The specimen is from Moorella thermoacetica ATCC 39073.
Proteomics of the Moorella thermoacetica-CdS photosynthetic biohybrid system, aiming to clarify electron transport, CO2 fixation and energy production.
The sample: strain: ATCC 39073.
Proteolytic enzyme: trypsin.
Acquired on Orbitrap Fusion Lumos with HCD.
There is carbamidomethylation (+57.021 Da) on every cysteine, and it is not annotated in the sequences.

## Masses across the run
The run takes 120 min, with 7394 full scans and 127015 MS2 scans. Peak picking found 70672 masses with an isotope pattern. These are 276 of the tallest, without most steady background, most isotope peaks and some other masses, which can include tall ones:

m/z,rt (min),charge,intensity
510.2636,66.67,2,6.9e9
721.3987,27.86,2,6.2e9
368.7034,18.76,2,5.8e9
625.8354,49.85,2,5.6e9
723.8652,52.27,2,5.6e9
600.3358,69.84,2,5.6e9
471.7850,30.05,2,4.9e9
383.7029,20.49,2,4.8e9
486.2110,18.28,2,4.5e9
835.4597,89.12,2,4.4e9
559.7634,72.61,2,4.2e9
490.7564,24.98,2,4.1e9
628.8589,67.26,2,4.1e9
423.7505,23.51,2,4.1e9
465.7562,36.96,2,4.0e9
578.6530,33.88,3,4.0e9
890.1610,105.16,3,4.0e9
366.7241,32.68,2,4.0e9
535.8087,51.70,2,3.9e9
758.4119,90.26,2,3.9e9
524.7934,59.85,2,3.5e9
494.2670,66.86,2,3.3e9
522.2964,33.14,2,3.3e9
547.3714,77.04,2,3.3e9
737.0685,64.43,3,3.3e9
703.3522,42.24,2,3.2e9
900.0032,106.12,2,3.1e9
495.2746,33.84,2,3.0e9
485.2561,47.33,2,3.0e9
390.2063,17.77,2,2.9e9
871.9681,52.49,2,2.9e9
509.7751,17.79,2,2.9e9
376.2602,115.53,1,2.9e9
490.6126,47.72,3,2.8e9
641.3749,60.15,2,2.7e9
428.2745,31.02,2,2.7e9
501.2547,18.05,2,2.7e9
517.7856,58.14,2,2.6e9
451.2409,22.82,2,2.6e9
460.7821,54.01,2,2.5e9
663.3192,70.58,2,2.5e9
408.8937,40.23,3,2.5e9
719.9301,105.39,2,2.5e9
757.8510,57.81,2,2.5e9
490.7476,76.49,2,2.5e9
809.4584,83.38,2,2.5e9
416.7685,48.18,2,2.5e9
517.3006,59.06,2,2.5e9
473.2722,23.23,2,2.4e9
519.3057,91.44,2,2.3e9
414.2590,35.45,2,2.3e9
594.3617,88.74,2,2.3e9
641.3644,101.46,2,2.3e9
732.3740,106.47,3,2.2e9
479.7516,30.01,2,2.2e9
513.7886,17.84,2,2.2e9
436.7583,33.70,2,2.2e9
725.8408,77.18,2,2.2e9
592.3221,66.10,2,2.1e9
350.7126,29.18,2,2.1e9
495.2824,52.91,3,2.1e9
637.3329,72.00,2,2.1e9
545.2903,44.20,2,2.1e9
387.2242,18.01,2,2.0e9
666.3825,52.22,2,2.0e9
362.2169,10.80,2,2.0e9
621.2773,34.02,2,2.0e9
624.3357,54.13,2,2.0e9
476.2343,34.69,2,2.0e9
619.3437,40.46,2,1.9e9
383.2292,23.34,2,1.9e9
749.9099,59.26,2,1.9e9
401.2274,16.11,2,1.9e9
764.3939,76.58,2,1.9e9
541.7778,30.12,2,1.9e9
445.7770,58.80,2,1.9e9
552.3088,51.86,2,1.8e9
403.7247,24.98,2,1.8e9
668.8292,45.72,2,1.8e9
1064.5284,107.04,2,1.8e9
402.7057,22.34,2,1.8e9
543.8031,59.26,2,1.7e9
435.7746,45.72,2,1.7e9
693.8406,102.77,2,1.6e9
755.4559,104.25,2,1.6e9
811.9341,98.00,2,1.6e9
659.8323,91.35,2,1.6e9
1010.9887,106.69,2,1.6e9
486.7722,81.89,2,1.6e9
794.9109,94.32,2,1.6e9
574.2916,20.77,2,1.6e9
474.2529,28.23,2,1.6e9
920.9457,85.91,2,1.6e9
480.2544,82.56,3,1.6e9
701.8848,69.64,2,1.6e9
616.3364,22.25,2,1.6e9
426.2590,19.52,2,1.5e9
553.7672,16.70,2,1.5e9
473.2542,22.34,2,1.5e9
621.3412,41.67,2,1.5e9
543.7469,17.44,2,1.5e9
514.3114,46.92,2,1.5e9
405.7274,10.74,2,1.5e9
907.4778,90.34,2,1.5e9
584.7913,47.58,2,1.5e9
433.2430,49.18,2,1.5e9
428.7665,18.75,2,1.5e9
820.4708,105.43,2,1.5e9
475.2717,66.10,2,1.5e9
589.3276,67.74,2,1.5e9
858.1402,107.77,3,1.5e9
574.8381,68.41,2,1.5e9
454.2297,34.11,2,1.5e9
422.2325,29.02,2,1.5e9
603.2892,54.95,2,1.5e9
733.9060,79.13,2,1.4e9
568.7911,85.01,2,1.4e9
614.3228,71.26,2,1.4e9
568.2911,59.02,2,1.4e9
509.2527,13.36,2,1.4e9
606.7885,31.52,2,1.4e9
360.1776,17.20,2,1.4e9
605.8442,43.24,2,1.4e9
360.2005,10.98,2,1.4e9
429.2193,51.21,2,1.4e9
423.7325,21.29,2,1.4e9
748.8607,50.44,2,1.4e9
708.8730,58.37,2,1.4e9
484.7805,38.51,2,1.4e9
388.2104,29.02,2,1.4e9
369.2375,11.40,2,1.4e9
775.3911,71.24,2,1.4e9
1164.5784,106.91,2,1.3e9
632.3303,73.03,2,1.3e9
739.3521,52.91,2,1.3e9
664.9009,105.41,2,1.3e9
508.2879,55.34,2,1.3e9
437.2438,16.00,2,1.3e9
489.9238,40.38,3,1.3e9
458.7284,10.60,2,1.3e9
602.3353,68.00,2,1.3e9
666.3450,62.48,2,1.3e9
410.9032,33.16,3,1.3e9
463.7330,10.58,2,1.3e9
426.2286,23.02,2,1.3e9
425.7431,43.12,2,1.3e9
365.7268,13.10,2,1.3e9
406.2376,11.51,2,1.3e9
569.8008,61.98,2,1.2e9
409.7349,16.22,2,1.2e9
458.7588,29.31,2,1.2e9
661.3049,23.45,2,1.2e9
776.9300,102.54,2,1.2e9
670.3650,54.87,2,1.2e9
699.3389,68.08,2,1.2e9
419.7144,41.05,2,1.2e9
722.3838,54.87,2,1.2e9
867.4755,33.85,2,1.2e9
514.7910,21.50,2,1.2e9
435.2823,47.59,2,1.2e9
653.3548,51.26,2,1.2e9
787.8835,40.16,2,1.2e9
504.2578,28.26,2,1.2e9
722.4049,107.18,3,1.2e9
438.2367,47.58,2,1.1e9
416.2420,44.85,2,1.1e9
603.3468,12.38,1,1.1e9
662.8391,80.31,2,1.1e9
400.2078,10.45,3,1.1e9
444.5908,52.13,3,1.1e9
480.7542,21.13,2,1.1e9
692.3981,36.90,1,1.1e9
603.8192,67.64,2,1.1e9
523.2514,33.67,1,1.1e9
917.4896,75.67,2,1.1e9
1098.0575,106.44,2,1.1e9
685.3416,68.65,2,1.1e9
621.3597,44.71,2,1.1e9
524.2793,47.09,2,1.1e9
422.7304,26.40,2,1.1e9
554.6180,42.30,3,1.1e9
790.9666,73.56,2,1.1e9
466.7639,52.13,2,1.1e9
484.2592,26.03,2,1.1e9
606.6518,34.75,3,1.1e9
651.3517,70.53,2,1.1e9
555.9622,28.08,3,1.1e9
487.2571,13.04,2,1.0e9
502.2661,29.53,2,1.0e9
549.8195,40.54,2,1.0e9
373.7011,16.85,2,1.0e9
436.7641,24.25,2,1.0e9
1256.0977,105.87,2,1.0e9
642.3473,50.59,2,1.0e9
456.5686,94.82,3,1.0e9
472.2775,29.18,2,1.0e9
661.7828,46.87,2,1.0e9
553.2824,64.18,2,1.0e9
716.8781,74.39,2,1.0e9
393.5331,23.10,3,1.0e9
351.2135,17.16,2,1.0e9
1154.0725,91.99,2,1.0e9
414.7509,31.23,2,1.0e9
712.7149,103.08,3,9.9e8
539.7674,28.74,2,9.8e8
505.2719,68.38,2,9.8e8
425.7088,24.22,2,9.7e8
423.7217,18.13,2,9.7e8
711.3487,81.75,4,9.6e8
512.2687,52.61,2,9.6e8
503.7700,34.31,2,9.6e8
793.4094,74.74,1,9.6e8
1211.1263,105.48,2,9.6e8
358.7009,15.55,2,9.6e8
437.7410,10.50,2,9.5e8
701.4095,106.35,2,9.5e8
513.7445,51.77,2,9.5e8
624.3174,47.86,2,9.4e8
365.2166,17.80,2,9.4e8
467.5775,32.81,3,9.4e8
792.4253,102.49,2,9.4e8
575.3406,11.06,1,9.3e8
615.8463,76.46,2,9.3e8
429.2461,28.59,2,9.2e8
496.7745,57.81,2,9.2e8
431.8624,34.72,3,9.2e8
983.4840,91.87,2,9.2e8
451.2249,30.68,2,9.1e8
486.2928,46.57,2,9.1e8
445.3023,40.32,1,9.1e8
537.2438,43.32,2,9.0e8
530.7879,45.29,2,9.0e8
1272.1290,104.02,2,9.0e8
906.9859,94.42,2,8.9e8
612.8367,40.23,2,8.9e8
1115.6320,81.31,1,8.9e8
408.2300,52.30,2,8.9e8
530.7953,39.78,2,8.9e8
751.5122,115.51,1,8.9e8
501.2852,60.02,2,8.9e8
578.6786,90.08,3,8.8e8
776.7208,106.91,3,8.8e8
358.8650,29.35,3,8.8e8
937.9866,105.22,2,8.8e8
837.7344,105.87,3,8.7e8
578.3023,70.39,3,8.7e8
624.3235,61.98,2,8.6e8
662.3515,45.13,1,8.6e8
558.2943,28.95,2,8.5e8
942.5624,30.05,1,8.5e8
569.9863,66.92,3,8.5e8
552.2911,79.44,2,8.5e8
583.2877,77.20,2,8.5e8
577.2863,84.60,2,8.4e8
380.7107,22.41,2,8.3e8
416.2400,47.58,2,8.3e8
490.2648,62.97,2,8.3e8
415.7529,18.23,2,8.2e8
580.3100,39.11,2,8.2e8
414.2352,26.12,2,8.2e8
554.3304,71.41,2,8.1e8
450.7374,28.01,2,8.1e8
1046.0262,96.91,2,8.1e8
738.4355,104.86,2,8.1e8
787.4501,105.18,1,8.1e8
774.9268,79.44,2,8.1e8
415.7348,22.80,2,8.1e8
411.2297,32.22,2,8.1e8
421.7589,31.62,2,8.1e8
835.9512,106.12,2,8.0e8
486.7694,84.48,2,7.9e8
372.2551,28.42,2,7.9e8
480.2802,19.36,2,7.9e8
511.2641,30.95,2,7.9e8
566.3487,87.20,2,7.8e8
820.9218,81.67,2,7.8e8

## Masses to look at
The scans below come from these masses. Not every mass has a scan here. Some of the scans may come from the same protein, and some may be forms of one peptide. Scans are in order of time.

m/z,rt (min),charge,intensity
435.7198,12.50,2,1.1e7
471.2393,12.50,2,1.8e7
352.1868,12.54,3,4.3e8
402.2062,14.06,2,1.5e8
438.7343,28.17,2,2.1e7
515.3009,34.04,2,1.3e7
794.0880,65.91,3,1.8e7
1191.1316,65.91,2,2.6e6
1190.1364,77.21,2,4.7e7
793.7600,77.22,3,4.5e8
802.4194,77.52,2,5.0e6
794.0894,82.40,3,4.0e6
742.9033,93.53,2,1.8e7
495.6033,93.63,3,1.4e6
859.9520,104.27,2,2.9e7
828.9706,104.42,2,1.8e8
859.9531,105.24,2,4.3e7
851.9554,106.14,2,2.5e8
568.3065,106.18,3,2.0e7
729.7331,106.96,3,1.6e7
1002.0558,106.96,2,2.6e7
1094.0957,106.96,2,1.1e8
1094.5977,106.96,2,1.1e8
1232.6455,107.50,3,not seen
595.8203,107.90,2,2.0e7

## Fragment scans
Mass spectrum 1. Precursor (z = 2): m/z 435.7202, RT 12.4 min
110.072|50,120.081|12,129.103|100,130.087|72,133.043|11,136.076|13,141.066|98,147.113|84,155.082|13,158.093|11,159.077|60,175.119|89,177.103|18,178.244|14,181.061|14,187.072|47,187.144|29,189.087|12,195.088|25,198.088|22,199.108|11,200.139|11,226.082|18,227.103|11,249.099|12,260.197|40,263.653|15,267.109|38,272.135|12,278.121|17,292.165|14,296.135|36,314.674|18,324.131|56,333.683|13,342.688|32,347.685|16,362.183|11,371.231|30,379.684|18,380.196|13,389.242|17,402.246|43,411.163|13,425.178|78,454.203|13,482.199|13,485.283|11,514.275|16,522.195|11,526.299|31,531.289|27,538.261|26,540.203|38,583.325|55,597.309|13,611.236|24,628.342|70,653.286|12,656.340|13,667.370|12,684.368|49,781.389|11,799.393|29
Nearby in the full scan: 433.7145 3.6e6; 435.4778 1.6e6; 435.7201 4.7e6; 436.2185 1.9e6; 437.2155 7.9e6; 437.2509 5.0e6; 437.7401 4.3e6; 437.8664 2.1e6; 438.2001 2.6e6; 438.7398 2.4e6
Candidates: {"ADTGHEIK": "99%"}
Protein: Tritium exchange subunit (Moth_0019, Q2RMI0)
Fragment assignments:
  110.07 imm(H)
  129.10 y1-H2O
  130.09 y1-NH3
  147.11 y1
  159.08 a2
  187.07 b2
  260.20 y2
  263.65 y4++
  292.17 y5++
  296.14 internal TGH
  324.13 internal GHE
  333.68 y6-H2O++
  342.69 y6++
  362.18 internal HEI-H2O
  371.23 y3-H2O
  380.20 internal HEI
  389.24 y3
  411.16 internal DTGH
  425.18 internal TGHE
  454.20 a5
  482.20 b5
  526.30 y4
  583.33 y5
  684.37 y6
  781.39 y7-H2O
  799.39 y7

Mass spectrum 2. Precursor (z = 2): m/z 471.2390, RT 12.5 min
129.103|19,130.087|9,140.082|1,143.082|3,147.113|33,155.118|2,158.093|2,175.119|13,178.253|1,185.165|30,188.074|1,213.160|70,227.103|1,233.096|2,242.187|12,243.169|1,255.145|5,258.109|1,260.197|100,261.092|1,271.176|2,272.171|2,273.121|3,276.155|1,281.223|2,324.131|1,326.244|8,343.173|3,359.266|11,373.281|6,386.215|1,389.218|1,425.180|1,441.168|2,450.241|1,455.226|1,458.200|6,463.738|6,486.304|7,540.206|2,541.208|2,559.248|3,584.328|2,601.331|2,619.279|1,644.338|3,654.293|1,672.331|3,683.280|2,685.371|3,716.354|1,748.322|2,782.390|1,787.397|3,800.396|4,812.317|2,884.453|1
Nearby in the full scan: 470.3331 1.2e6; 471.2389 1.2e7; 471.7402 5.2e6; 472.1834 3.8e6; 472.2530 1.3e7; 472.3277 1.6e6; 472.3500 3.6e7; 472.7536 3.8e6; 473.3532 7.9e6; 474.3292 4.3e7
Relative to scan 1, this peptide measures about 71.04 Da heavier. The two peak together, so the shorter may have broken off the longer in the ion source. Recurring here: scan 1's y1 and y2. Moved by the same mass: scan 1's b2 to 258.11 (b3 here).
Candidates: {"AADTGHEIK": "90%"}
Protein: Tritium exchange subunit (Moth_0019, Q2RMI0)
Fragment assignments:
  129.10 y1-H2O
  130.09 y1-NH3
  143.08 b2
  147.11 y1
  242.19 y2-H2O
  243.17 y2-NH3
  258.11 b3
  260.20 y2
  324.13 internal GHE
  425.18 internal TGHE

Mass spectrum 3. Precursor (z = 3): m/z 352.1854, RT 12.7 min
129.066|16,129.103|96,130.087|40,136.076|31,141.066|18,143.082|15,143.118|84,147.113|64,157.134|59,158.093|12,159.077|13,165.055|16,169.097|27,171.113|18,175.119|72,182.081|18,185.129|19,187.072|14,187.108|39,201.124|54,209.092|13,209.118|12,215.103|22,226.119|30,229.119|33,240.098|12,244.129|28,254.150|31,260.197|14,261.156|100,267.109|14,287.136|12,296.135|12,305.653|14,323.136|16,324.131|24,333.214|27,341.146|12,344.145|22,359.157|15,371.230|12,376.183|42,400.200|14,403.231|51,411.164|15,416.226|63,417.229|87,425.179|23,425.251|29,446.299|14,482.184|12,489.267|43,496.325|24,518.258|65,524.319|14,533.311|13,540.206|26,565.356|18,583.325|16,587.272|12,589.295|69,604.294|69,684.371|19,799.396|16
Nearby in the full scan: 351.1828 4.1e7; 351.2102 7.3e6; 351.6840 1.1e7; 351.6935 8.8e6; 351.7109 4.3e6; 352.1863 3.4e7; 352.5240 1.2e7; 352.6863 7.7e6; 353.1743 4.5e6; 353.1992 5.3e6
Against scan 1, the neutral mass is about 184.11 Da heavier. The peaks in common include scan 1's y1, y2, y5, y6 and y7.
Candidates: {"LAADTGHEIK": "80%"}
Protein: Tritium exchange subunit (Moth_0019, Q2RMI0), if the peptide is right
Fragment assignments:
  129.10 y1-H2O
  130.09 y1-NH3
  147.11 y1
  157.13 a2
  185.13 b2
  260.20 y2
  371.23 y3-H2O
  400.20 y7++
  583.33 y5
  684.37 y6
  799.40 y7

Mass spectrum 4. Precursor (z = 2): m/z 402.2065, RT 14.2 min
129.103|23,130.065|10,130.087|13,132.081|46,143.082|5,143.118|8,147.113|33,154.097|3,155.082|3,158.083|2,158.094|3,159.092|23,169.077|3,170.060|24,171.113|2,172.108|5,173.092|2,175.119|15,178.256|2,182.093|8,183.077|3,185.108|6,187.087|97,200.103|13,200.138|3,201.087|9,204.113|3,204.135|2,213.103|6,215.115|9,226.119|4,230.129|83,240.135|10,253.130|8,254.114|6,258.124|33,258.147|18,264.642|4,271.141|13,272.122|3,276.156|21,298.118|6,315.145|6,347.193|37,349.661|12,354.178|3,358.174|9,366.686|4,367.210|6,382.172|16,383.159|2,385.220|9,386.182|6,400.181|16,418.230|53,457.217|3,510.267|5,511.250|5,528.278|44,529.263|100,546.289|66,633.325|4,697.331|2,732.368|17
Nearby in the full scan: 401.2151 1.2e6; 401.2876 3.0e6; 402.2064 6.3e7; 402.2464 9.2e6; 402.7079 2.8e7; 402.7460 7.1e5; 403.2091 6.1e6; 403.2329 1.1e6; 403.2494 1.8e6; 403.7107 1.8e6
Candidates: {"AWQAAEK": "99%"}
Protein: Tritium exchange subunit (Moth_0019, Q2RMI0)
Fragment assignments:
  129.10 y1-H2O
  130.09 y1-NH3
  143.08 internal AA
  147.11 y1
  159.09 imm(W)
  172.11 internal QA-CO
  173.09 internal AE-CO
  183.08 internal AE-H2O
  200.10 internal QA
  201.09 internal AE
  230.13 a2
  254.11 internal AAE-H2O
  258.12 b2
  258.15 y2-H2O
  264.64 y5-H2O++
  271.14 internal QAA
  272.12 internal AAE
  276.16 y2
  315.15 internal WQ
  347.19 y3
  358.17 y6-NH3++
  366.69 y6++
  386.18 b3
  400.18 internal QAAE
  418.23 y4
  457.22 b4
  528.28 y5-H2O
  529.26 y5-NH3
  546.29 y5
  732.37 y6

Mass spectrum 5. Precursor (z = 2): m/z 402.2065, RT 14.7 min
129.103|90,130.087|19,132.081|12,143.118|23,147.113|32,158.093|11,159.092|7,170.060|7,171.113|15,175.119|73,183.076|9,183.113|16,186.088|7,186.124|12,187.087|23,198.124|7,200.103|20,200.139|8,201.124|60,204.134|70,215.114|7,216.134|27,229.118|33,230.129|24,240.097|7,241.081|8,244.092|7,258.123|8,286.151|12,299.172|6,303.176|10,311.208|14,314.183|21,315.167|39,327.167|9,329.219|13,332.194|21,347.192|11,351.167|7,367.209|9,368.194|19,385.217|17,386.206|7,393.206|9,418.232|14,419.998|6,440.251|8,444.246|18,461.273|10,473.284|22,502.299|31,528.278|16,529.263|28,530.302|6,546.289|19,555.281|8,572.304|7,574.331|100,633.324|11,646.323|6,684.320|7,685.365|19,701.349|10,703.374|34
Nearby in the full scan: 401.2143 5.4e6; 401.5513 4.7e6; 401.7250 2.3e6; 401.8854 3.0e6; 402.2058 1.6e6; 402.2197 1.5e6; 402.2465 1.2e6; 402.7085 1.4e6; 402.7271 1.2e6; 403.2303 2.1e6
Same precursor as scan 4 and at about the same time. Recurring here: scan 4's b2, y1, y3, y4 and y5.
Candidates: {"AWQAAEK": "90%"}
Protein: Tritium exchange subunit (Moth_0019, Q2RMI0)
Fragment assignments:
  129.10 y1-H2O
  130.09 y1-NH3
  147.11 y1
  159.09 imm(W)
  230.13 a2
  258.12 b2
  347.19 y3
  418.23 y4
  528.28 y5-H2O
  529.26 y5-NH3
  546.29 y5

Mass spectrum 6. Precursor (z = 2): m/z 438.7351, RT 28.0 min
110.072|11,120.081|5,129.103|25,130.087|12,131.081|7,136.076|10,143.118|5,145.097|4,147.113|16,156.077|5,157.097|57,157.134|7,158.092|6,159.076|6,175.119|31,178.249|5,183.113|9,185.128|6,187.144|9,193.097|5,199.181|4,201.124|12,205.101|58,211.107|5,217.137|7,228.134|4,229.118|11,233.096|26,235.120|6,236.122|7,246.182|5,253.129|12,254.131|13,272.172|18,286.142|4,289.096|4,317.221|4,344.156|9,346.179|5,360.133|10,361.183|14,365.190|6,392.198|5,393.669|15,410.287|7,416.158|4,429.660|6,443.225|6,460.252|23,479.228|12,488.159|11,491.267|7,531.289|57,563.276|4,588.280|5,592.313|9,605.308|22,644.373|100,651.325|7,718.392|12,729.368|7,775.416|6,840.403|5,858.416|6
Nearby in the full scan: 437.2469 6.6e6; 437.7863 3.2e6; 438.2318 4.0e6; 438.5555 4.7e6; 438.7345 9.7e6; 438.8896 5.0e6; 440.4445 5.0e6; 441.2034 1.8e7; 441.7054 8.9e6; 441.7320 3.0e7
Candidates: {"TMLAVGER": "99%"}
Protein: Tritium exchange subunit (Moth_0019, Q2RMI0)
Fragment assignments:
  129.10 internal VG-CO
  157.10 internal VG
  157.13 internal LA-CO
  158.09 y1-NH3
  175.12 y1
  185.13 internal LA
  205.10 a2
  228.13 internal AVG
  233.10 b2
  286.14 internal VGE
  344.16 y3-NH3
  346.18 b3
  361.18 y3
  443.23 y4-NH3
  460.25 y4
  531.29 y5
  644.37 y6
  775.42 y7

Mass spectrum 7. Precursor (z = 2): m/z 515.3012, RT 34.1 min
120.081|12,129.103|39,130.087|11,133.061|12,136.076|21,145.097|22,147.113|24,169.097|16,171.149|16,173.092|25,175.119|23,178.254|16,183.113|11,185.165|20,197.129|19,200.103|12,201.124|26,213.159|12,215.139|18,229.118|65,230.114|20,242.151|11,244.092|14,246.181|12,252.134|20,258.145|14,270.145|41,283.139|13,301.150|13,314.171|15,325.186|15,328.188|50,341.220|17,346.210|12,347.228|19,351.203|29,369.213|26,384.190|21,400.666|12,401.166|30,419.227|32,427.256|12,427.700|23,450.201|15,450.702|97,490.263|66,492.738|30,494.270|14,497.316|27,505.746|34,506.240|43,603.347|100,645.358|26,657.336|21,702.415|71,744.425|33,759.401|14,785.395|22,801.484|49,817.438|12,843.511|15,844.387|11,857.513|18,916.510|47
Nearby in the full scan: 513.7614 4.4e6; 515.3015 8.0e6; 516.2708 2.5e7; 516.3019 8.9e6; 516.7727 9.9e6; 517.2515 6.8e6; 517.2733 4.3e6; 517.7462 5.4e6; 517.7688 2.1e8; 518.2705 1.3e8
Candidates: {"IDVVIAGSQK": "99%"}
Protein: Tritium exchange subunit (Moth_0019, Q2RMI0)
Fragment assignments:
  129.10 y1-H2O
  130.09 y1-NH3
  147.11 y1
  201.12 a2
  229.12 b2
  242.15 internal IAG
  258.15 y2-NH3
  314.17 internal DVV
  328.19 b3
  341.22 internal VIAG
  419.23 y4
  427.26 b4
  490.26 y5
  603.35 y6
  702.42 y7
  801.48 y8
  916.51 y9

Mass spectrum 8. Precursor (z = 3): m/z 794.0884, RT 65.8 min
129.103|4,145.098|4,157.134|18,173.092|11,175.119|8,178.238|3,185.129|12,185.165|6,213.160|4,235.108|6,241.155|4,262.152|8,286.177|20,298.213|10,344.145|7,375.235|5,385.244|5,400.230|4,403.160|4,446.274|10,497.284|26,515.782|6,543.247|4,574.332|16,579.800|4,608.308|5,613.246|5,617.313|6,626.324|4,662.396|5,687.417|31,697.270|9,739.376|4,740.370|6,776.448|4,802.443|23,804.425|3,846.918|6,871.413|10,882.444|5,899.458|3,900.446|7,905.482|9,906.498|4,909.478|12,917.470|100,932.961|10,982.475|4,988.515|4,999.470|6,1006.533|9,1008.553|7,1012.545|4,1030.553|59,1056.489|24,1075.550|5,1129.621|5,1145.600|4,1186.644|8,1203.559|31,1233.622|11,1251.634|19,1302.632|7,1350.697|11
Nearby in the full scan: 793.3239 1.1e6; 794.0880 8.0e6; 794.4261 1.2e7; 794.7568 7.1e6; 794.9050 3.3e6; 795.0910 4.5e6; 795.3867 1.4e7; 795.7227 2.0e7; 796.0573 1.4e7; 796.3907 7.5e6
Candidates: {"AILVQHNETSTGVLN[+0.9840]DIQAISR": "99%"}
Protein: Tritium exchange subunit (Moth_0019, Q2RMI0)
Fragment assignments:
  157.13 a2
  175.12 y1
  185.13 b2
  185.17 internal LV-CO
  213.16 internal LV
  262.15 y2
  298.21 b3
  344.15 internal LN[+0.9840]D
  375.24 y3
  446.27 y4
  515.78 y9++
  574.33 y5
  617.31 b12-H2O++
  626.32 b12++
  662.40 b6
  687.42 y6
  776.45 b7
  802.44 y7
  899.46 y8-H2O
  900.45 y8-NH3
  905.48 b8
  917.47 y8
  988.52 b9-H2O
  1006.53 b9
  1012.55 y9-H2O
  1030.55 y9
  1075.55 b10-H2O
  1129.62 y10
  1186.64 y11
  1233.62 b12-H2O
  1251.63 b12
  1350.70 b13

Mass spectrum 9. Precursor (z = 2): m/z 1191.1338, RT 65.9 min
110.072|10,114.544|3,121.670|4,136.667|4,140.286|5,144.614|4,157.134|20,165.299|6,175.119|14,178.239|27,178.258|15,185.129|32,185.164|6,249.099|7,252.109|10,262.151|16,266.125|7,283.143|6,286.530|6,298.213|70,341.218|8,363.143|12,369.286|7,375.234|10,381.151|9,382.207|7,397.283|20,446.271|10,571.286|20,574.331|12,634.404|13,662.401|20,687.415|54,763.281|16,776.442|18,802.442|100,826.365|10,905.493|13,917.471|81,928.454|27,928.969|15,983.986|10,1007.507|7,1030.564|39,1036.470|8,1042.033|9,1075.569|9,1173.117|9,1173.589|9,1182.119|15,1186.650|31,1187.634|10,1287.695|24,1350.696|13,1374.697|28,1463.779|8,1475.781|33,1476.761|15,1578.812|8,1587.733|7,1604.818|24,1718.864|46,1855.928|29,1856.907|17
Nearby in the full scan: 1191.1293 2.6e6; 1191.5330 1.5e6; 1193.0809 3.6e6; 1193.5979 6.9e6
Candidates: {"AILVQHNETSTGVLN[+0.9840]DIQAISR picked at isotope +1": "90%"}
Protein: Tritium exchange subunit (Moth_0019, Q2RMI0)
Fragment assignments:
  110.07 imm(H)
  157.13 a2
  175.12 y1
  185.13 b2
  252.11 internal HN
  262.15 y2
  266.13 internal QH
  298.21 b3
  341.22 internal LVQ
  363.14 internal HNE-H2O
  369.29 a4
  375.23 y3
  381.15 internal HNE
  397.28 b4
  446.27 y4
  574.33 y5
  634.40 a6
  662.40 b6
  687.42 y6
  776.44 b7
  802.44 y7
  905.49 b8
  917.47 y8
  928.45 y17++
  983.99 y18-NH3++
  1030.56 y9
  1042.03 y19++
  1075.57 b10-H2O
  1182.12 p-NH3++
  1186.65 y11
  1287.70 y12
  1350.70 b13
  1374.70 y13
  1463.78 b14
  1475.78 y14
  1578.81 b15
  1604.82 y15
  1718.86 y16
  1855.93 y17

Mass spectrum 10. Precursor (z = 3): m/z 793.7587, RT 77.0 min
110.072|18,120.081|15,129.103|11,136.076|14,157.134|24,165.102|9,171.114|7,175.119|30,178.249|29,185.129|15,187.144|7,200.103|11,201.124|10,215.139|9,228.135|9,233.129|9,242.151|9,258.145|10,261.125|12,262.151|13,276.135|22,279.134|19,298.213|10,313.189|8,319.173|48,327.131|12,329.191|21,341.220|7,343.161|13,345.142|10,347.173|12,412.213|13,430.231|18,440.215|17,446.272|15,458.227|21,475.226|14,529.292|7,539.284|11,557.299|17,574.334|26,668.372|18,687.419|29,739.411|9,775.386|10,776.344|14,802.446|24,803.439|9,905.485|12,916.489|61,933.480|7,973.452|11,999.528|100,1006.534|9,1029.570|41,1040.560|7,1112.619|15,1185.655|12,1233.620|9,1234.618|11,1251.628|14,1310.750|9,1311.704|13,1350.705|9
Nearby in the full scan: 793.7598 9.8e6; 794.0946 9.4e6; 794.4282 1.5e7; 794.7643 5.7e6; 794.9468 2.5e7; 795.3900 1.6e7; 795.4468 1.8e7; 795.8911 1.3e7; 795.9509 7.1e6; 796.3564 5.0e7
Compared with scan 8, this peptide measures about 0.99 Da lighter. Recurring here: scan 8's b12, b13, y1, y2, y4, y5, y6 and y7. Shifted by that mass: that scan's y8 to 916.49, y9 to 1029.57, y11 to 1185.66.
Candidates: {"AILVQHNETSTGVLNDIQAISR": "99%"}
Protein: Tritium exchange subunit (Moth_0019, Q2RMI0)
Fragment assignments:
  110.07 imm(H)
  157.13 a2
  175.12 y1
  185.13 b2
  258.15 internal TGV
  262.15 y2
  298.21 b3
  313.19 internal IQA
  327.13 internal NET-H2O
  341.22 internal LVQ
  343.16 internal LND
  345.14 internal NET
  446.27 y4
  557.30 y5-NH3
  574.33 y5
  687.42 y6
  802.45 y7
  905.49 b8
  916.49 y8
  1006.53 b9
  1029.57 y9
  1185.66 y11
  1233.62 b12-H2O
  1234.62 b12-NH3
  1251.63 b12
  1350.71 b13

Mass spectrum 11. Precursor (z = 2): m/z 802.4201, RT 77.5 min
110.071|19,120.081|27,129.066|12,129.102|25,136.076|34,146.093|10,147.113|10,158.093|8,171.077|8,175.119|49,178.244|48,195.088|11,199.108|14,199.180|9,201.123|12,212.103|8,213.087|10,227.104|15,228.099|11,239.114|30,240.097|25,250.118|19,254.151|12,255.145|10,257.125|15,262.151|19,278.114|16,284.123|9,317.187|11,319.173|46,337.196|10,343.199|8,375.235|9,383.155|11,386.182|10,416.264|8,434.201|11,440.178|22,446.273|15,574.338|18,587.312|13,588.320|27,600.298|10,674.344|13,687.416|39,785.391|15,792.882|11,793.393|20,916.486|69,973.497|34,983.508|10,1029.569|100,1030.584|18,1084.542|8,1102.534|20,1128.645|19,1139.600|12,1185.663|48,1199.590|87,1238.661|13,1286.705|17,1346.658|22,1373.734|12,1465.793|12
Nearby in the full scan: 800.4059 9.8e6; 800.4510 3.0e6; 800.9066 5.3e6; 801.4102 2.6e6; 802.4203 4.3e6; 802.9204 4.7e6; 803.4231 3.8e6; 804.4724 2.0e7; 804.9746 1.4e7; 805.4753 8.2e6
Against scan 10, the neutral mass is about 775.43 Da lighter. Shared peaks include scan 10's y1, y2, y4, y5, y6, y8, y9 and y11.
Candidates: {"ETSTGVLNDIQAISR": "99%"}
Protein: Tritium exchange subunit (Moth_0019, Q2RMI0)
Fragment assignments:
  158.09 y1-NH3
  175.12 y1
  213.09 b2-H2O
  262.15 y2
  375.24 y3
  446.27 y4
  574.34 y5
  687.42 y6
  916.49 y8
  1029.57 y9
  1128.65 y10
  1185.66 y11
  1286.71 y12
  1373.73 y13

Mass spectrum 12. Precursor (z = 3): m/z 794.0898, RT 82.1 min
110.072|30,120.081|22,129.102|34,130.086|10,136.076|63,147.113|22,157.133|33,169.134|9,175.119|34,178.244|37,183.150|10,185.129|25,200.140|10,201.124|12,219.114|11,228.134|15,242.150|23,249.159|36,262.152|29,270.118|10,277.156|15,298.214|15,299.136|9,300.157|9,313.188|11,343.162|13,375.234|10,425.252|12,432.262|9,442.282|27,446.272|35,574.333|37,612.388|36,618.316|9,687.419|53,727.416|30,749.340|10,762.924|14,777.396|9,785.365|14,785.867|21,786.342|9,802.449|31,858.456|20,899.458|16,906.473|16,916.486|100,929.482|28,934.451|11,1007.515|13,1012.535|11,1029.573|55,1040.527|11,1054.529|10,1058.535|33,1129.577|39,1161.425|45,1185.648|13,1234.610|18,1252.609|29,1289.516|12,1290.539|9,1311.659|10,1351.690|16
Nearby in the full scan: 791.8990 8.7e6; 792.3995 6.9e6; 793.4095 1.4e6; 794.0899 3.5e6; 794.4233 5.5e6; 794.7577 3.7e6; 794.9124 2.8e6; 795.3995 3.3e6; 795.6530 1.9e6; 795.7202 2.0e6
The same precursor as scan 8, but 16 min later. A modification may sit on another residue here, which would move the fragments between the two sites. Recurring here: that scan's b3, y1, y2, y3, y4, y5, y6 and y7.
Candidates: {"AILVQHN[+0.9840]ETSTGVLNDIQAISR": "70%", "AILVQ[+0.9840]HNETSTGVLNDIQAISR": "25%"}
Positional isomers that this scan does not fully resolve.
Protein: Tritium exchange subunit (Moth_0019, Q2RMI0)
Fragment assignments (first sequence):
  110.07 imm(H)
  157.13 a2
  175.12 y1
  185.13 b2
  200.14 internal VQ-CO
  201.12 internal IS
  228.13 internal VQ
  242.15 internal IQ
  262.15 y2
  298.21 b3
  313.19 internal IQA
  343.16 internal LND
  375.23 y3
  446.27 y4
  574.33 y5
  687.42 y6
  802.45 y7
  899.46 y8-NH3
  906.47 b8
  916.49 y8
  1007.52 b9
  1012.54 y9-NH3
  1029.57 y9
  1185.65 y11
  1234.61 b12-H2O
  1252.61 b12
  1351.69 b13

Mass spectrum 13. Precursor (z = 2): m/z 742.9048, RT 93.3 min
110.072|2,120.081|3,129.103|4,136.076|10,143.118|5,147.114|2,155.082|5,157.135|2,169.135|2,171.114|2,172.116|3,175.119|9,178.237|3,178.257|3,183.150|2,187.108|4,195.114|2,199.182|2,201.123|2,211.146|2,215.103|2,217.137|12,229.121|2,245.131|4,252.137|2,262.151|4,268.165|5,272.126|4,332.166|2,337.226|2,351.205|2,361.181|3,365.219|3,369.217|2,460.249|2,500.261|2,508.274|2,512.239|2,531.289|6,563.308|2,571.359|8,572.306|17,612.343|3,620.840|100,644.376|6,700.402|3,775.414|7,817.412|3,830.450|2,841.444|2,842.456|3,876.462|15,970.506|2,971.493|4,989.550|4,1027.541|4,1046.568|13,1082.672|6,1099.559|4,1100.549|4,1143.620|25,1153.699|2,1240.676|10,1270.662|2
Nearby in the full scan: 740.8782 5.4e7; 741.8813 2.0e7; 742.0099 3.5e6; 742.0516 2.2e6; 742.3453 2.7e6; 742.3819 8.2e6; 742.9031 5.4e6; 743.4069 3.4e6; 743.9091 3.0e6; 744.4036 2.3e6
Compared with scan 6, this peptide measures about 608.34 Da heavier. The peaks in common include scan 6's y1, y3, y4, y5, y6 and y7. Shifted by that mass: scan 6's b2 to 841.44 (b8 here).
Candidates: {"MLPPGLTMLAVGER": "99%"}
Protein: Tritium exchange subunit (Moth_0019, Q2RMI0)
Fragment assignments:
  143.12 internal GL-CO
  155.08 internal PG
  171.11 internal GL
  175.12 y1
  183.15 internal LP-CO
  195.11 internal PP
  211.15 internal LP
  217.14 a2
  245.13 b2
  252.14 internal PPG
  268.17 internal PGL
  361.18 y3
  365.22 internal LPPG
  369.22 internal PGLT
  460.25 y4
  531.29 y5
  563.31 y11-H2O++
  572.31 y11++
  620.84 y12++
  644.38 y6
  775.41 y7
  841.44 b8
  876.46 y8
  989.55 y9
  1046.57 y10
  1143.62 y11
  1240.68 y12

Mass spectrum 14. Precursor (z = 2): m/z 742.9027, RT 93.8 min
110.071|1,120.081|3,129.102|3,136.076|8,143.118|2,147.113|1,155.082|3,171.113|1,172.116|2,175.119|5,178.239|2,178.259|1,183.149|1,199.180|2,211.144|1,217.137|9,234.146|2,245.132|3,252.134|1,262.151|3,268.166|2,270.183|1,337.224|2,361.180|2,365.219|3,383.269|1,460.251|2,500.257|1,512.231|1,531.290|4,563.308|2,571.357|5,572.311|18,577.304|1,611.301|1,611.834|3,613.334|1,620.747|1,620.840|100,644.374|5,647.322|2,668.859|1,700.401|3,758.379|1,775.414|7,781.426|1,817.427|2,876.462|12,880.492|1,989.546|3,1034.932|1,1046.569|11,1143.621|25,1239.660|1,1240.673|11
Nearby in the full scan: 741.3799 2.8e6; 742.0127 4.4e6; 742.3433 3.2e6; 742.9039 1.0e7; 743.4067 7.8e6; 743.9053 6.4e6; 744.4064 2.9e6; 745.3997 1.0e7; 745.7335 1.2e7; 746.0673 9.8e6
The same precursor as scan 13. Recurring here: that scan's y7, y8, y9, y10, y11, y11++, y12 and y12++.
Candidates: {"MLPPGLTMLAVGER": "99%"}
Protein: Tritium exchange subunit (Moth_0019, Q2RMI0)
Fragment assignments:
  143.12 internal GL-CO
  155.08 internal PG
  171.11 internal GL
  175.12 y1
  183.15 internal LP-CO
  211.14 internal LP
  217.14 a2
  245.13 b2
  252.13 internal PPG
  268.17 internal PGL
  361.18 y3
  365.22 internal LPPG
  460.25 y4
  500.26 internal PGLTM
  531.29 y5
  563.31 y11-H2O++
  572.31 y11++
  611.83 y12-H2O++
  613.33 internal PGLTML
  620.84 y12++
  644.37 y6
  775.41 y7
  876.46 y8
  989.55 y9
  1046.57 y10
  1143.62 y11
  1240.67 y12

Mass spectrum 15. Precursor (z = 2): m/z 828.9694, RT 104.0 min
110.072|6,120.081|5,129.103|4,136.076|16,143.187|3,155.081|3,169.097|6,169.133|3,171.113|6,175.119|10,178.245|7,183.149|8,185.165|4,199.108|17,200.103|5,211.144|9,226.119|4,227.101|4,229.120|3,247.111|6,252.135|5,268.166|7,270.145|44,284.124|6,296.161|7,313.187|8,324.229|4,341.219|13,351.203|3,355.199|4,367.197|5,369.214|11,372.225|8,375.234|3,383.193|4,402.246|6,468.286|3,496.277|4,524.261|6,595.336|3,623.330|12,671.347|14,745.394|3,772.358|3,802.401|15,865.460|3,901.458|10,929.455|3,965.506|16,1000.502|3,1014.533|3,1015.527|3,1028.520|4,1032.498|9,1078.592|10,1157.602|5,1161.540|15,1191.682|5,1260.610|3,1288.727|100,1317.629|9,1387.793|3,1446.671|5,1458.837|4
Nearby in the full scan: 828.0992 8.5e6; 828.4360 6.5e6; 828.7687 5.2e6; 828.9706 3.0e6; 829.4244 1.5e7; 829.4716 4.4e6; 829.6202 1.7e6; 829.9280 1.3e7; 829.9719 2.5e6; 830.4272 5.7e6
Candidates: {"TPAVPLLYGLQESLR": "99%"}
Protein: Tritium exchange subunit (Moth_0019, Q2RMI0)
Fragment assignments:
  136.08 imm(Y)
  169.10 internal PA
  171.11 a2
  175.12 y1
  183.15 internal PL-CO
  199.11 b2
  211.14 internal PL
  252.14 b3-H2O
  268.17 internal PAV
  270.15 b3
  324.23 internal PLL
  341.22 a4
  351.20 b4-H2O
  369.21 b4
  375.23 y3
  965.51 y8
  1078.59 y9
  1191.68 y10
  1288.73 y11
  1387.79 y12
  1458.84 y13

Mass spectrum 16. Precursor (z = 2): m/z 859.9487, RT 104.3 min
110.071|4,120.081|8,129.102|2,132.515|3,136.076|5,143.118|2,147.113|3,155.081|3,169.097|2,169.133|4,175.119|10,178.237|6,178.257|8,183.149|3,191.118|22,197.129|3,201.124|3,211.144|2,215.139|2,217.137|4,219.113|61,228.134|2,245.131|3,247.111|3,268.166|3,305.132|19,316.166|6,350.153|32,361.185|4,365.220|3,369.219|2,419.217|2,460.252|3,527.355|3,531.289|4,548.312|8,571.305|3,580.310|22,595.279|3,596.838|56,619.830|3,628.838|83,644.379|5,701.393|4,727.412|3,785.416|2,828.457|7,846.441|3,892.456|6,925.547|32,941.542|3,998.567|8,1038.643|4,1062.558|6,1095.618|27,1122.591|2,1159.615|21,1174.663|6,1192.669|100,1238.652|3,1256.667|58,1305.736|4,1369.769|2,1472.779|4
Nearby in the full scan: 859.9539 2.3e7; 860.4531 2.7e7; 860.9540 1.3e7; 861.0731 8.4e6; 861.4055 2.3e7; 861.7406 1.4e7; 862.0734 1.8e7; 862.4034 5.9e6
Relative to scan 13, this peptide measures about 234.09 Da heavier. Recurring here: that scan's y1, y3, y4, y5 and y6.
Candidates: {"AFMLPPGLTM[+15.9949]LAVGER": "90%"}
Protein: Tritium exchange subunit (Moth_0019, Q2RMI0)
Fragment assignments:
  120.08 imm(F)
  155.08 internal PG
  175.12 y1
  183.15 internal LP-CO
  191.12 a2
  197.13 internal LT-H2O
  211.14 internal LP
  215.14 internal LT
  217.14 internal ML-CO
  219.11 b2
  228.13 internal AVG
  245.13 internal ML
  268.17 internal PGL
  350.15 b3
  361.19 y3
  365.22 internal LPPG
  460.25 y4
  531.29 y5
  548.31 y11-CH4SO++
  571.31 y11-H2O++
  580.31 y11++
  596.84 y12-CH4SO++
  619.83 y12-H2O++
  628.84 y12++
  644.38 y6
  727.41 y7-CH4SO
  828.46 y8-CH4SO
  892.46 y8
  941.54 y9-CH4SO
  998.57 y10-CH4SO
  1062.56 y10
  1095.62 y11-CH4SO
  1159.62 y11
  1192.67 y12-CH4SO
  1238.65 y12-H2O
  1256.67 y12

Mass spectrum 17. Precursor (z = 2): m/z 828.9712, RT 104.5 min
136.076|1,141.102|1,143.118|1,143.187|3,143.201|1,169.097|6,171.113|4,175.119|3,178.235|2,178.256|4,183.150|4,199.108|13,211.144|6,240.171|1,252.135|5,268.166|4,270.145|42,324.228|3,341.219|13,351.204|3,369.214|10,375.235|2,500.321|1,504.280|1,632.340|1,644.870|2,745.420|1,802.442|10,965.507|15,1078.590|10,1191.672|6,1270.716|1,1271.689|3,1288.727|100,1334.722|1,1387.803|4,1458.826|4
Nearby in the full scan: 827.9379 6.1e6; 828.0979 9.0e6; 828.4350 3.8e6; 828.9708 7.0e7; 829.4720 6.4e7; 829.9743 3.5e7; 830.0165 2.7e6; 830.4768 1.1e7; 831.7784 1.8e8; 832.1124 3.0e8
Same precursor as scan 15. Recurring here: that scan's y1, y3, y8, y9, y10, y11, y12 and y13.
Candidates: {"TPAVPLLYGLQESLR": "99%"}
Protein: Tritium exchange subunit (Moth_0019, Q2RMI0)
Fragment assignments:
  136.08 imm(Y)
  141.10 internal PA-CO
  169.10 internal PA
  171.11 a2
  175.12 y1
  183.15 internal PL-CO
  199.11 b2
  211.14 internal PL
  252.14 b3-H2O
  268.17 internal PAV
  270.15 b3
  324.23 internal PLL
  341.22 a4
  351.20 b4-H2O
  369.21 b4
  375.24 y3
  504.28 y4
  632.34 y5
  644.87 y11++
  745.42 y6
  802.44 y7
  965.51 y8
  1078.59 y9
  1191.67 y10
  1270.72 y11-H2O
  1288.73 y11
  1387.80 y12
  1458.83 y13

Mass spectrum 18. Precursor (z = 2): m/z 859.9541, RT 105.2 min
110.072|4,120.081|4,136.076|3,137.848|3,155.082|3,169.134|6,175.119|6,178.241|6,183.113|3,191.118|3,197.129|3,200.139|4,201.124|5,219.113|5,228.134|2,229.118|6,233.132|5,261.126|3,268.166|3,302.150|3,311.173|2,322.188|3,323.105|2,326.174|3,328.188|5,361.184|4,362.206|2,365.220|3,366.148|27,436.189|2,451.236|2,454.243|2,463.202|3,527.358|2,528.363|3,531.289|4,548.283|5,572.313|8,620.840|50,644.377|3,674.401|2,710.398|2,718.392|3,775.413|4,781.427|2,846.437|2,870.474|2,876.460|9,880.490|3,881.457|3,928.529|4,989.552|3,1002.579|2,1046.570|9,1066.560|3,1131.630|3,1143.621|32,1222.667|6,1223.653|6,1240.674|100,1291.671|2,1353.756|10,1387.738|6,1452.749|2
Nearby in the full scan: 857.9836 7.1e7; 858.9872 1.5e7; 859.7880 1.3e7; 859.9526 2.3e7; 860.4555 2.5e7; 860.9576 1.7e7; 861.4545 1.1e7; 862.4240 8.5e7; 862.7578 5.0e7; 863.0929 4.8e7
Same precursor as scan 16. A modification may sit on another residue here, which would move the fragments between the two sites. Shared peaks include scan 16's b2, y1, y3, y5 and y6.
Candidates: {"AFM[+15.9949]LPPGLTMLAVGER": "99%"}
Protein: Tritium exchange subunit (Moth_0019, Q2RMI0)
Fragment assignments:
  120.08 imm(F)
  155.08 internal PG
  175.12 y1
  191.12 a2
  219.11 b2
  228.13 internal AVG
  233.13 internal M[+15.9949]L-CO
  261.13 internal M[+15.9949]L
  268.17 internal PGL
  302.15 b3-CH4SO
  361.18 y3
  365.22 internal LPPG
  366.15 b3
  531.29 y5
  572.31 y11++
  620.84 y12++
  644.38 y6
  775.41 y7
  876.46 y8
  880.49 b9-CH4SO
  989.55 y9
  1046.57 y10
  1143.62 y11
  1222.67 y12-H2O
  1223.65 y12-NH3
  1240.67 y12
  1353.76 y13
Likely also present: DLVVAYEPVWAIGTGK [z=2] - b2 229.12, b3 328.19, y4 362.21, y9 928.53, y12 1291.67

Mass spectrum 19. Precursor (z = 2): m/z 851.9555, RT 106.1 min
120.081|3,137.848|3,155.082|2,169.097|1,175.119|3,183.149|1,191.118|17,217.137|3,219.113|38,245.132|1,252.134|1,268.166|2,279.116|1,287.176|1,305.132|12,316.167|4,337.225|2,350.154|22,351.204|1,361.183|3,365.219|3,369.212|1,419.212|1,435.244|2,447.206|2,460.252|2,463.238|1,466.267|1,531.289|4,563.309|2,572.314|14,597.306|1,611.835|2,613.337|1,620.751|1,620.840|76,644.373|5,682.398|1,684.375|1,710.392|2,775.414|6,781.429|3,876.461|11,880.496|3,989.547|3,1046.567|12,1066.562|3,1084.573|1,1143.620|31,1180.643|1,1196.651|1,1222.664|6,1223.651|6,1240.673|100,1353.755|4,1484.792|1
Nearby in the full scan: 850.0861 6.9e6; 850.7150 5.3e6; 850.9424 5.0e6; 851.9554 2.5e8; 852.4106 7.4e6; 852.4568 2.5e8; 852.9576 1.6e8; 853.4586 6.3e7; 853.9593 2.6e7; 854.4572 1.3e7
Compared with scan 16, this peptide measures about 15.99 Da lighter. Shared peaks include that scan's b2, b3, y1, y3, y4, y5 and y6. Shifted by that mass, divided by the ion's charge: that scan's y8 to 876.46, y10 to 1046.57, y11 to 1143.62, y11++ to 572.31, y12 to 1240.67.
Candidates: {"AFMLPPGLTMLAVGER": "99%"}
Protein: Tritium exchange subunit (Moth_0019, Q2RMI0)
Fragment assignments:
  120.08 imm(F)
  155.08 internal PG
  175.12 y1
  191.12 a2
  217.14 internal ML-CO
  219.11 b2
  245.13 internal ML
  252.13 internal PPG
  268.17 internal PGL
  279.12 internal FM
  316.17 internal MLA
  350.15 b3
  361.18 y3
  365.22 internal LPPG
  369.21 internal PGLT
  435.24 a4
  460.25 y4
  463.24 b4
  466.27 internal PPGLT
  531.29 y5
  563.31 y11-H2O++
  572.31 y11++
  597.31 internal PPGLTM
  611.84 y12-H2O++
  613.34 internal PGLTML
  620.84 y12++
  644.37 y6
  775.41 y7
  876.46 y8
  989.55 y9
  1046.57 y10
  1143.62 y11
  1222.66 y12-H2O
  1223.65 y12-NH3
  1240.67 y12
  1353.76 y13
  1484.79 y14

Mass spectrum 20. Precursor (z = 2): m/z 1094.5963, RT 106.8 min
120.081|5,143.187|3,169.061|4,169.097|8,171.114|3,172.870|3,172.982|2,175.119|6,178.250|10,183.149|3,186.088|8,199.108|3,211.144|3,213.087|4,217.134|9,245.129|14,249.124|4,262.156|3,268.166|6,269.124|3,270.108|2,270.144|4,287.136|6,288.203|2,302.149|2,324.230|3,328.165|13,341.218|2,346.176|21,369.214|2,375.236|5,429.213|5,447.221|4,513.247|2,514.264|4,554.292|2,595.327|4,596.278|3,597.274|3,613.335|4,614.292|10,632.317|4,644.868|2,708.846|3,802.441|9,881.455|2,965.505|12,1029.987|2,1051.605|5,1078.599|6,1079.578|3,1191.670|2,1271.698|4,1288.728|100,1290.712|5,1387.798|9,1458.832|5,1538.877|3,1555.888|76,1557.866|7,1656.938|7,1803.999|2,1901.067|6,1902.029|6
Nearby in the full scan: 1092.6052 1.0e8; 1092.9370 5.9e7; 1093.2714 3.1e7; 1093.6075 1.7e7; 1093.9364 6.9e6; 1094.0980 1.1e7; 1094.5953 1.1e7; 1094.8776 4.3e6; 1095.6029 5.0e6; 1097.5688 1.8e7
Candidates: {"GQTPFTPAVPLLYGLQESLR picked at isotope +1": "99%"}
Protein: Tritium exchange subunit (Moth_0019, Q2RMI0)
Fragment assignments:
  120.08 imm(F)
  169.06 b2-NH3
  169.10 internal PA
  171.11 internal AV
  175.12 y1
  183.15 internal PL-CO
  186.09 b2
  199.11 internal TP
  211.14 internal PL
  217.13 internal PF-CO
  245.13 internal PF
  249.12 internal FT
  268.17 internal PAV
  269.12 b3-H2O
  270.11 b3-NH3
  270.14 internal TPA
  287.14 b3
  288.20 y2
  324.23 internal PLL
  328.17 internal TPF-H2O
  346.18 internal TPF
  369.21 internal TPAV
  375.24 y3
  513.25 b5-H2O
  514.26 internal PFTPA
  613.34 internal PFTPAV
  614.29 b6-H2O
  644.87 y11++
  802.44 y7
  881.46 b9-H2O
  965.51 y8
  1078.60 y9
  1191.67 y10
  1271.70 y11-NH3
  1288.73 y11
  1387.80 y12
  1458.83 y13
  1555.89 y14
  1656.94 y15
  1804.00 y16
  1901.07 y17

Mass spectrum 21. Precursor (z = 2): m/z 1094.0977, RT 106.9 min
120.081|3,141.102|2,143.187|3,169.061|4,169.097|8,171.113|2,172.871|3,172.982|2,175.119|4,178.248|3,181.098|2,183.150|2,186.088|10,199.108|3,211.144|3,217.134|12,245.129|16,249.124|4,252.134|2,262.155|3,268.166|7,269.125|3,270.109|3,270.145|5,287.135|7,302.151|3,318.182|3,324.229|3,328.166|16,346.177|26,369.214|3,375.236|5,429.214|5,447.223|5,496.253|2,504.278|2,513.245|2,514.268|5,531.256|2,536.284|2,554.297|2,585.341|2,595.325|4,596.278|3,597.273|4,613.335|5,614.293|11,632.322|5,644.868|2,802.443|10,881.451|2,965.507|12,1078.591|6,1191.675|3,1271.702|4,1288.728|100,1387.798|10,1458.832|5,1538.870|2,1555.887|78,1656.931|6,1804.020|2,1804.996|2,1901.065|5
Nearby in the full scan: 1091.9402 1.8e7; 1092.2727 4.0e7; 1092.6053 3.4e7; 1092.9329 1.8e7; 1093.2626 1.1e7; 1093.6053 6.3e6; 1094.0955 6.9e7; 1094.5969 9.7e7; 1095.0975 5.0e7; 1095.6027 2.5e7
Relative to scan 17, this peptide measures about 530.25 Da heavier. Shared peaks include that scan's y7, y8, y9, y10, y11, y11++, y12 and y13.
Candidates: {"GQTPFTPAVPLLYGLQESLR": "99%"}
Protein: Tritium exchange subunit (Moth_0019, Q2RMI0)
Fragment assignments:
  120.08 imm(F)
  141.10 internal PA-CO
  169.06 b2-NH3
  169.10 internal PA
  171.11 internal AV
  175.12 y1
  181.10 internal TP-H2O
  183.15 internal PL-CO
  186.09 b2
  199.11 internal TP
  211.14 internal PL
  217.13 internal PF-CO
  245.13 internal PF
  249.12 internal FT
  252.13 internal TPA-H2O
  268.17 internal PAV
  269.13 b3-H2O
  270.11 b3-NH3
  270.15 internal TPA
  287.14 b3
  324.23 internal PLL
  328.17 internal TPF-H2O
  346.18 internal TPF
  369.21 internal TPAV
  375.24 y3
  447.22 internal TPFT
  504.28 y4
  513.25 b5-H2O
  514.27 internal PFTPA
  531.26 b5
  613.34 internal PFTPAV
  614.29 b6-H2O
  644.87 y11++
  802.44 y7
  881.45 b9-H2O
  965.51 y8
  1078.59 y9
  1191.68 y10
  1271.70 y11-NH3
  1288.73 y11
  1387.80 y12
  1458.83 y13
  1538.87 y14-NH3
  1555.89 y14
  1656.93 y15
  1901.07 y17

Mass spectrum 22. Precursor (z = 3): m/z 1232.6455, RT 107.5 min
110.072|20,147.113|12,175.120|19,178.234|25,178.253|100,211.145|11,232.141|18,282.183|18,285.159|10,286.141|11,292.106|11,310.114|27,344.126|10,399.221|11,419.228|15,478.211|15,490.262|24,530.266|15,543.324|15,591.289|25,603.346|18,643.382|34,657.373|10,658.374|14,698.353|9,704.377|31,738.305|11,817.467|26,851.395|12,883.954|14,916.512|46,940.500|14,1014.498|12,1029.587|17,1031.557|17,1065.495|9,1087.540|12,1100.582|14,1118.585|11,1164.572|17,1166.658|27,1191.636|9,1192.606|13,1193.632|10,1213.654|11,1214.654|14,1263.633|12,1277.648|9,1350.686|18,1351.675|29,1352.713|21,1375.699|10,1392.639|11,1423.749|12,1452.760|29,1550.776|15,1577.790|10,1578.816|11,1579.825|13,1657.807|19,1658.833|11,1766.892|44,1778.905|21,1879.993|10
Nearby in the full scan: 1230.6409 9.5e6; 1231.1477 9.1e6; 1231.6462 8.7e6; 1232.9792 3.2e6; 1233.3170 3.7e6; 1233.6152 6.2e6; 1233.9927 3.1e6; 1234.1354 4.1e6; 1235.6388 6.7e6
Relative to scan 7, the neutral mass is about 2666.33 Da heavier. The peaks in common include that scan's y1, y4, y5 and y6.
Candidates: {"GDHPALLIVDSISGLAAADLPMDAWHIDVVIAGSQK": "99%"}
Protein: Tritium exchange subunit (Moth_0019, Q2RMI0)
Fragment assignments:
  110.07 imm(H)
  147.11 y1
  211.15 internal LP
  282.18 internal PAL
  292.11 b3-H2O
  310.11 b3
  344.13 internal PMD
  419.23 y4
  478.21 b5
  490.26 y5
  591.29 b6
  603.35 y6
  704.38 b7
  738.31 internal PMDAWH
  817.47 b8
  883.95 y16++
  916.51 b9
  940.50 y17++
  1029.59 y10
  1031.56 b10
  1100.58 b11-H2O
  1118.59 b11
  1166.66 y11
  1213.65 b12-H2O
  1214.65 b12-H2O isotope
  1352.71 y12
  1375.70 b14
  1423.75 y13
  1658.83 b33-H2O++
  1766.89 y16
  1879.99 y17

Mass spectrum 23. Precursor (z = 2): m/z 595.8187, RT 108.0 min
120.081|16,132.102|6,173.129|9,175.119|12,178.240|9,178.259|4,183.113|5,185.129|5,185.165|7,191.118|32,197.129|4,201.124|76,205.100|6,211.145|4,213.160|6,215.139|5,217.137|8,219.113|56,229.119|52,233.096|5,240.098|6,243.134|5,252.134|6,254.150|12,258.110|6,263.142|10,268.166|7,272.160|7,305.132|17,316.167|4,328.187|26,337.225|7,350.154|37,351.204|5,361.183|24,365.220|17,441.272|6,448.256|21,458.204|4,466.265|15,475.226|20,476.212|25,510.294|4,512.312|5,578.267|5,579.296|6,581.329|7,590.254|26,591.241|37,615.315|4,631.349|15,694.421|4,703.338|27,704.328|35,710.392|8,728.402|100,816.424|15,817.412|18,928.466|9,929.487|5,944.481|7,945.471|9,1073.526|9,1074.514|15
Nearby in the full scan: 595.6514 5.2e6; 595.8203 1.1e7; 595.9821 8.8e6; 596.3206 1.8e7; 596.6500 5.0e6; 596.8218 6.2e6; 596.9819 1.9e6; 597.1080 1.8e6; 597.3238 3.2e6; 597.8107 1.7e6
Relative to scan 19, this peptide measures about 512.27 Da lighter. Shared peaks include scan 19's b2 and b3. Shifted by that mass: that scan's y6 to 132.10 (y1 here), y7 to 263.14 (y2 here), y11 to 631.35 (y6 here), y12 to 728.40 (y7 here).
Candidates: {"AFMLPPGLTML": "99%"}
Protein: Tritium exchange subunit (Moth_0019, Q2RMI0)
Fragment assignments:
  120.08 imm(F)
  132.10 y1
  191.12 a2
  219.11 b2
  252.13 internal PPG
  254.15 internal GLT-H2O
  263.14 y2
  268.17 internal PGL
  272.16 internal GLT
  350.15 b3
  365.22 internal LPPG
  466.27 internal PPGLT
  631.35 y6
  710.39 y7-H2O
  728.40 y7

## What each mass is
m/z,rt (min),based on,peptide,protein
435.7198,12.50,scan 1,ADTGHEIK,Tritium exchange subunit (Q2RMI0)
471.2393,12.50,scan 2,AADTGHEIK,Tritium exchange subunit (Q2RMI0)
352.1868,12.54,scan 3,LAADTGHEIK (uncertain),"Tritium exchange subunit (Q2RMI0), if the peptide is right"
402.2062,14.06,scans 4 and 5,AWQAAEK,Tritium exchange subunit (Q2RMI0)
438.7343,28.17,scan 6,TMLAVGER,Tritium exchange subunit (Q2RMI0)
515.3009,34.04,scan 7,IDVVIAGSQK,Tritium exchange subunit (Q2RMI0)
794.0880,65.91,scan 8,AILVQHNETSTGVLN[+0.9840]DIQAISR,Tritium exchange subunit (Q2RMI0)
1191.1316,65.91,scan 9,AILVQHNETSTGVLN[+0.9840]DIQAISR picked at isotope +1,Tritium exchange subunit (Q2RMI0)
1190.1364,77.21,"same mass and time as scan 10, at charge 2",AILVQHNETSTGVLNDIQAISR,Tritium exchange subunit (Q2RMI0)
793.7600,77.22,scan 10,AILVQHNETSTGVLNDIQAISR,Tritium exchange subunit (Q2RMI0)
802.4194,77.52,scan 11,ETSTGVLNDIQAISR,Tritium exchange subunit (Q2RMI0)
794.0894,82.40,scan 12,AILVQHN[+0.9840]ETSTGVLNDIQAISR (site uncertain),Tritium exchange subunit (Q2RMI0)
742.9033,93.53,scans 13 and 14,MLPPGLTMLAVGER,Tritium exchange subunit (Q2RMI0)
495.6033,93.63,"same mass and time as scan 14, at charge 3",MLPPGLTMLAVGER,Tritium exchange subunit (Q2RMI0)
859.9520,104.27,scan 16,AFMLPPGLTM[+15.9949]LAVGER,Tritium exchange subunit (Q2RMI0)
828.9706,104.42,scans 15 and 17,TPAVPLLYGLQESLR,Tritium exchange subunit (Q2RMI0)
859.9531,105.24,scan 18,AFM[+15.9949]LPPGLTMLAVGER,Tritium exchange subunit (Q2RMI0)
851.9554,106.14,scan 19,AFMLPPGLTMLAVGER,Tritium exchange subunit (Q2RMI0)
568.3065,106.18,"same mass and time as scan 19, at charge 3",AFMLPPGLTMLAVGER,Tritium exchange subunit (Q2RMI0)
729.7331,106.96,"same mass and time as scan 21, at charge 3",GQTPFTPAVPLLYGLQESLR,Tritium exchange subunit (Q2RMI0)
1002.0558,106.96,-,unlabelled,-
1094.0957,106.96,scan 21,GQTPFTPAVPLLYGLQESLR,Tritium exchange subunit (Q2RMI0)
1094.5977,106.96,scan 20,GQTPFTPAVPLLYGLQESLR picked at isotope +1,Tritium exchange subunit (Q2RMI0)
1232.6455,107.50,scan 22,GDHPALLIVDSISGLAAADLPMDAWHIDVVIAGSQK,Tritium exchange subunit (Q2RMI0)
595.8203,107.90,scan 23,AFMLPPGLTML,Tritium exchange subunit (Q2RMI0)

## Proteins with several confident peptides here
- Scans 1, 2, 4, 5, 6, 7, 8, 9, 10, 11, 12, 13, 14, 15, 16, 17, 18, 19, 20, 21, 22 and 23: 13 peptides of Tritium exchange subunit (Moth_0019, Q2RMI0). These scans cover residues 125-155, 158-216 and 236-255 of its 388 residues. Scan 3 may belong here too.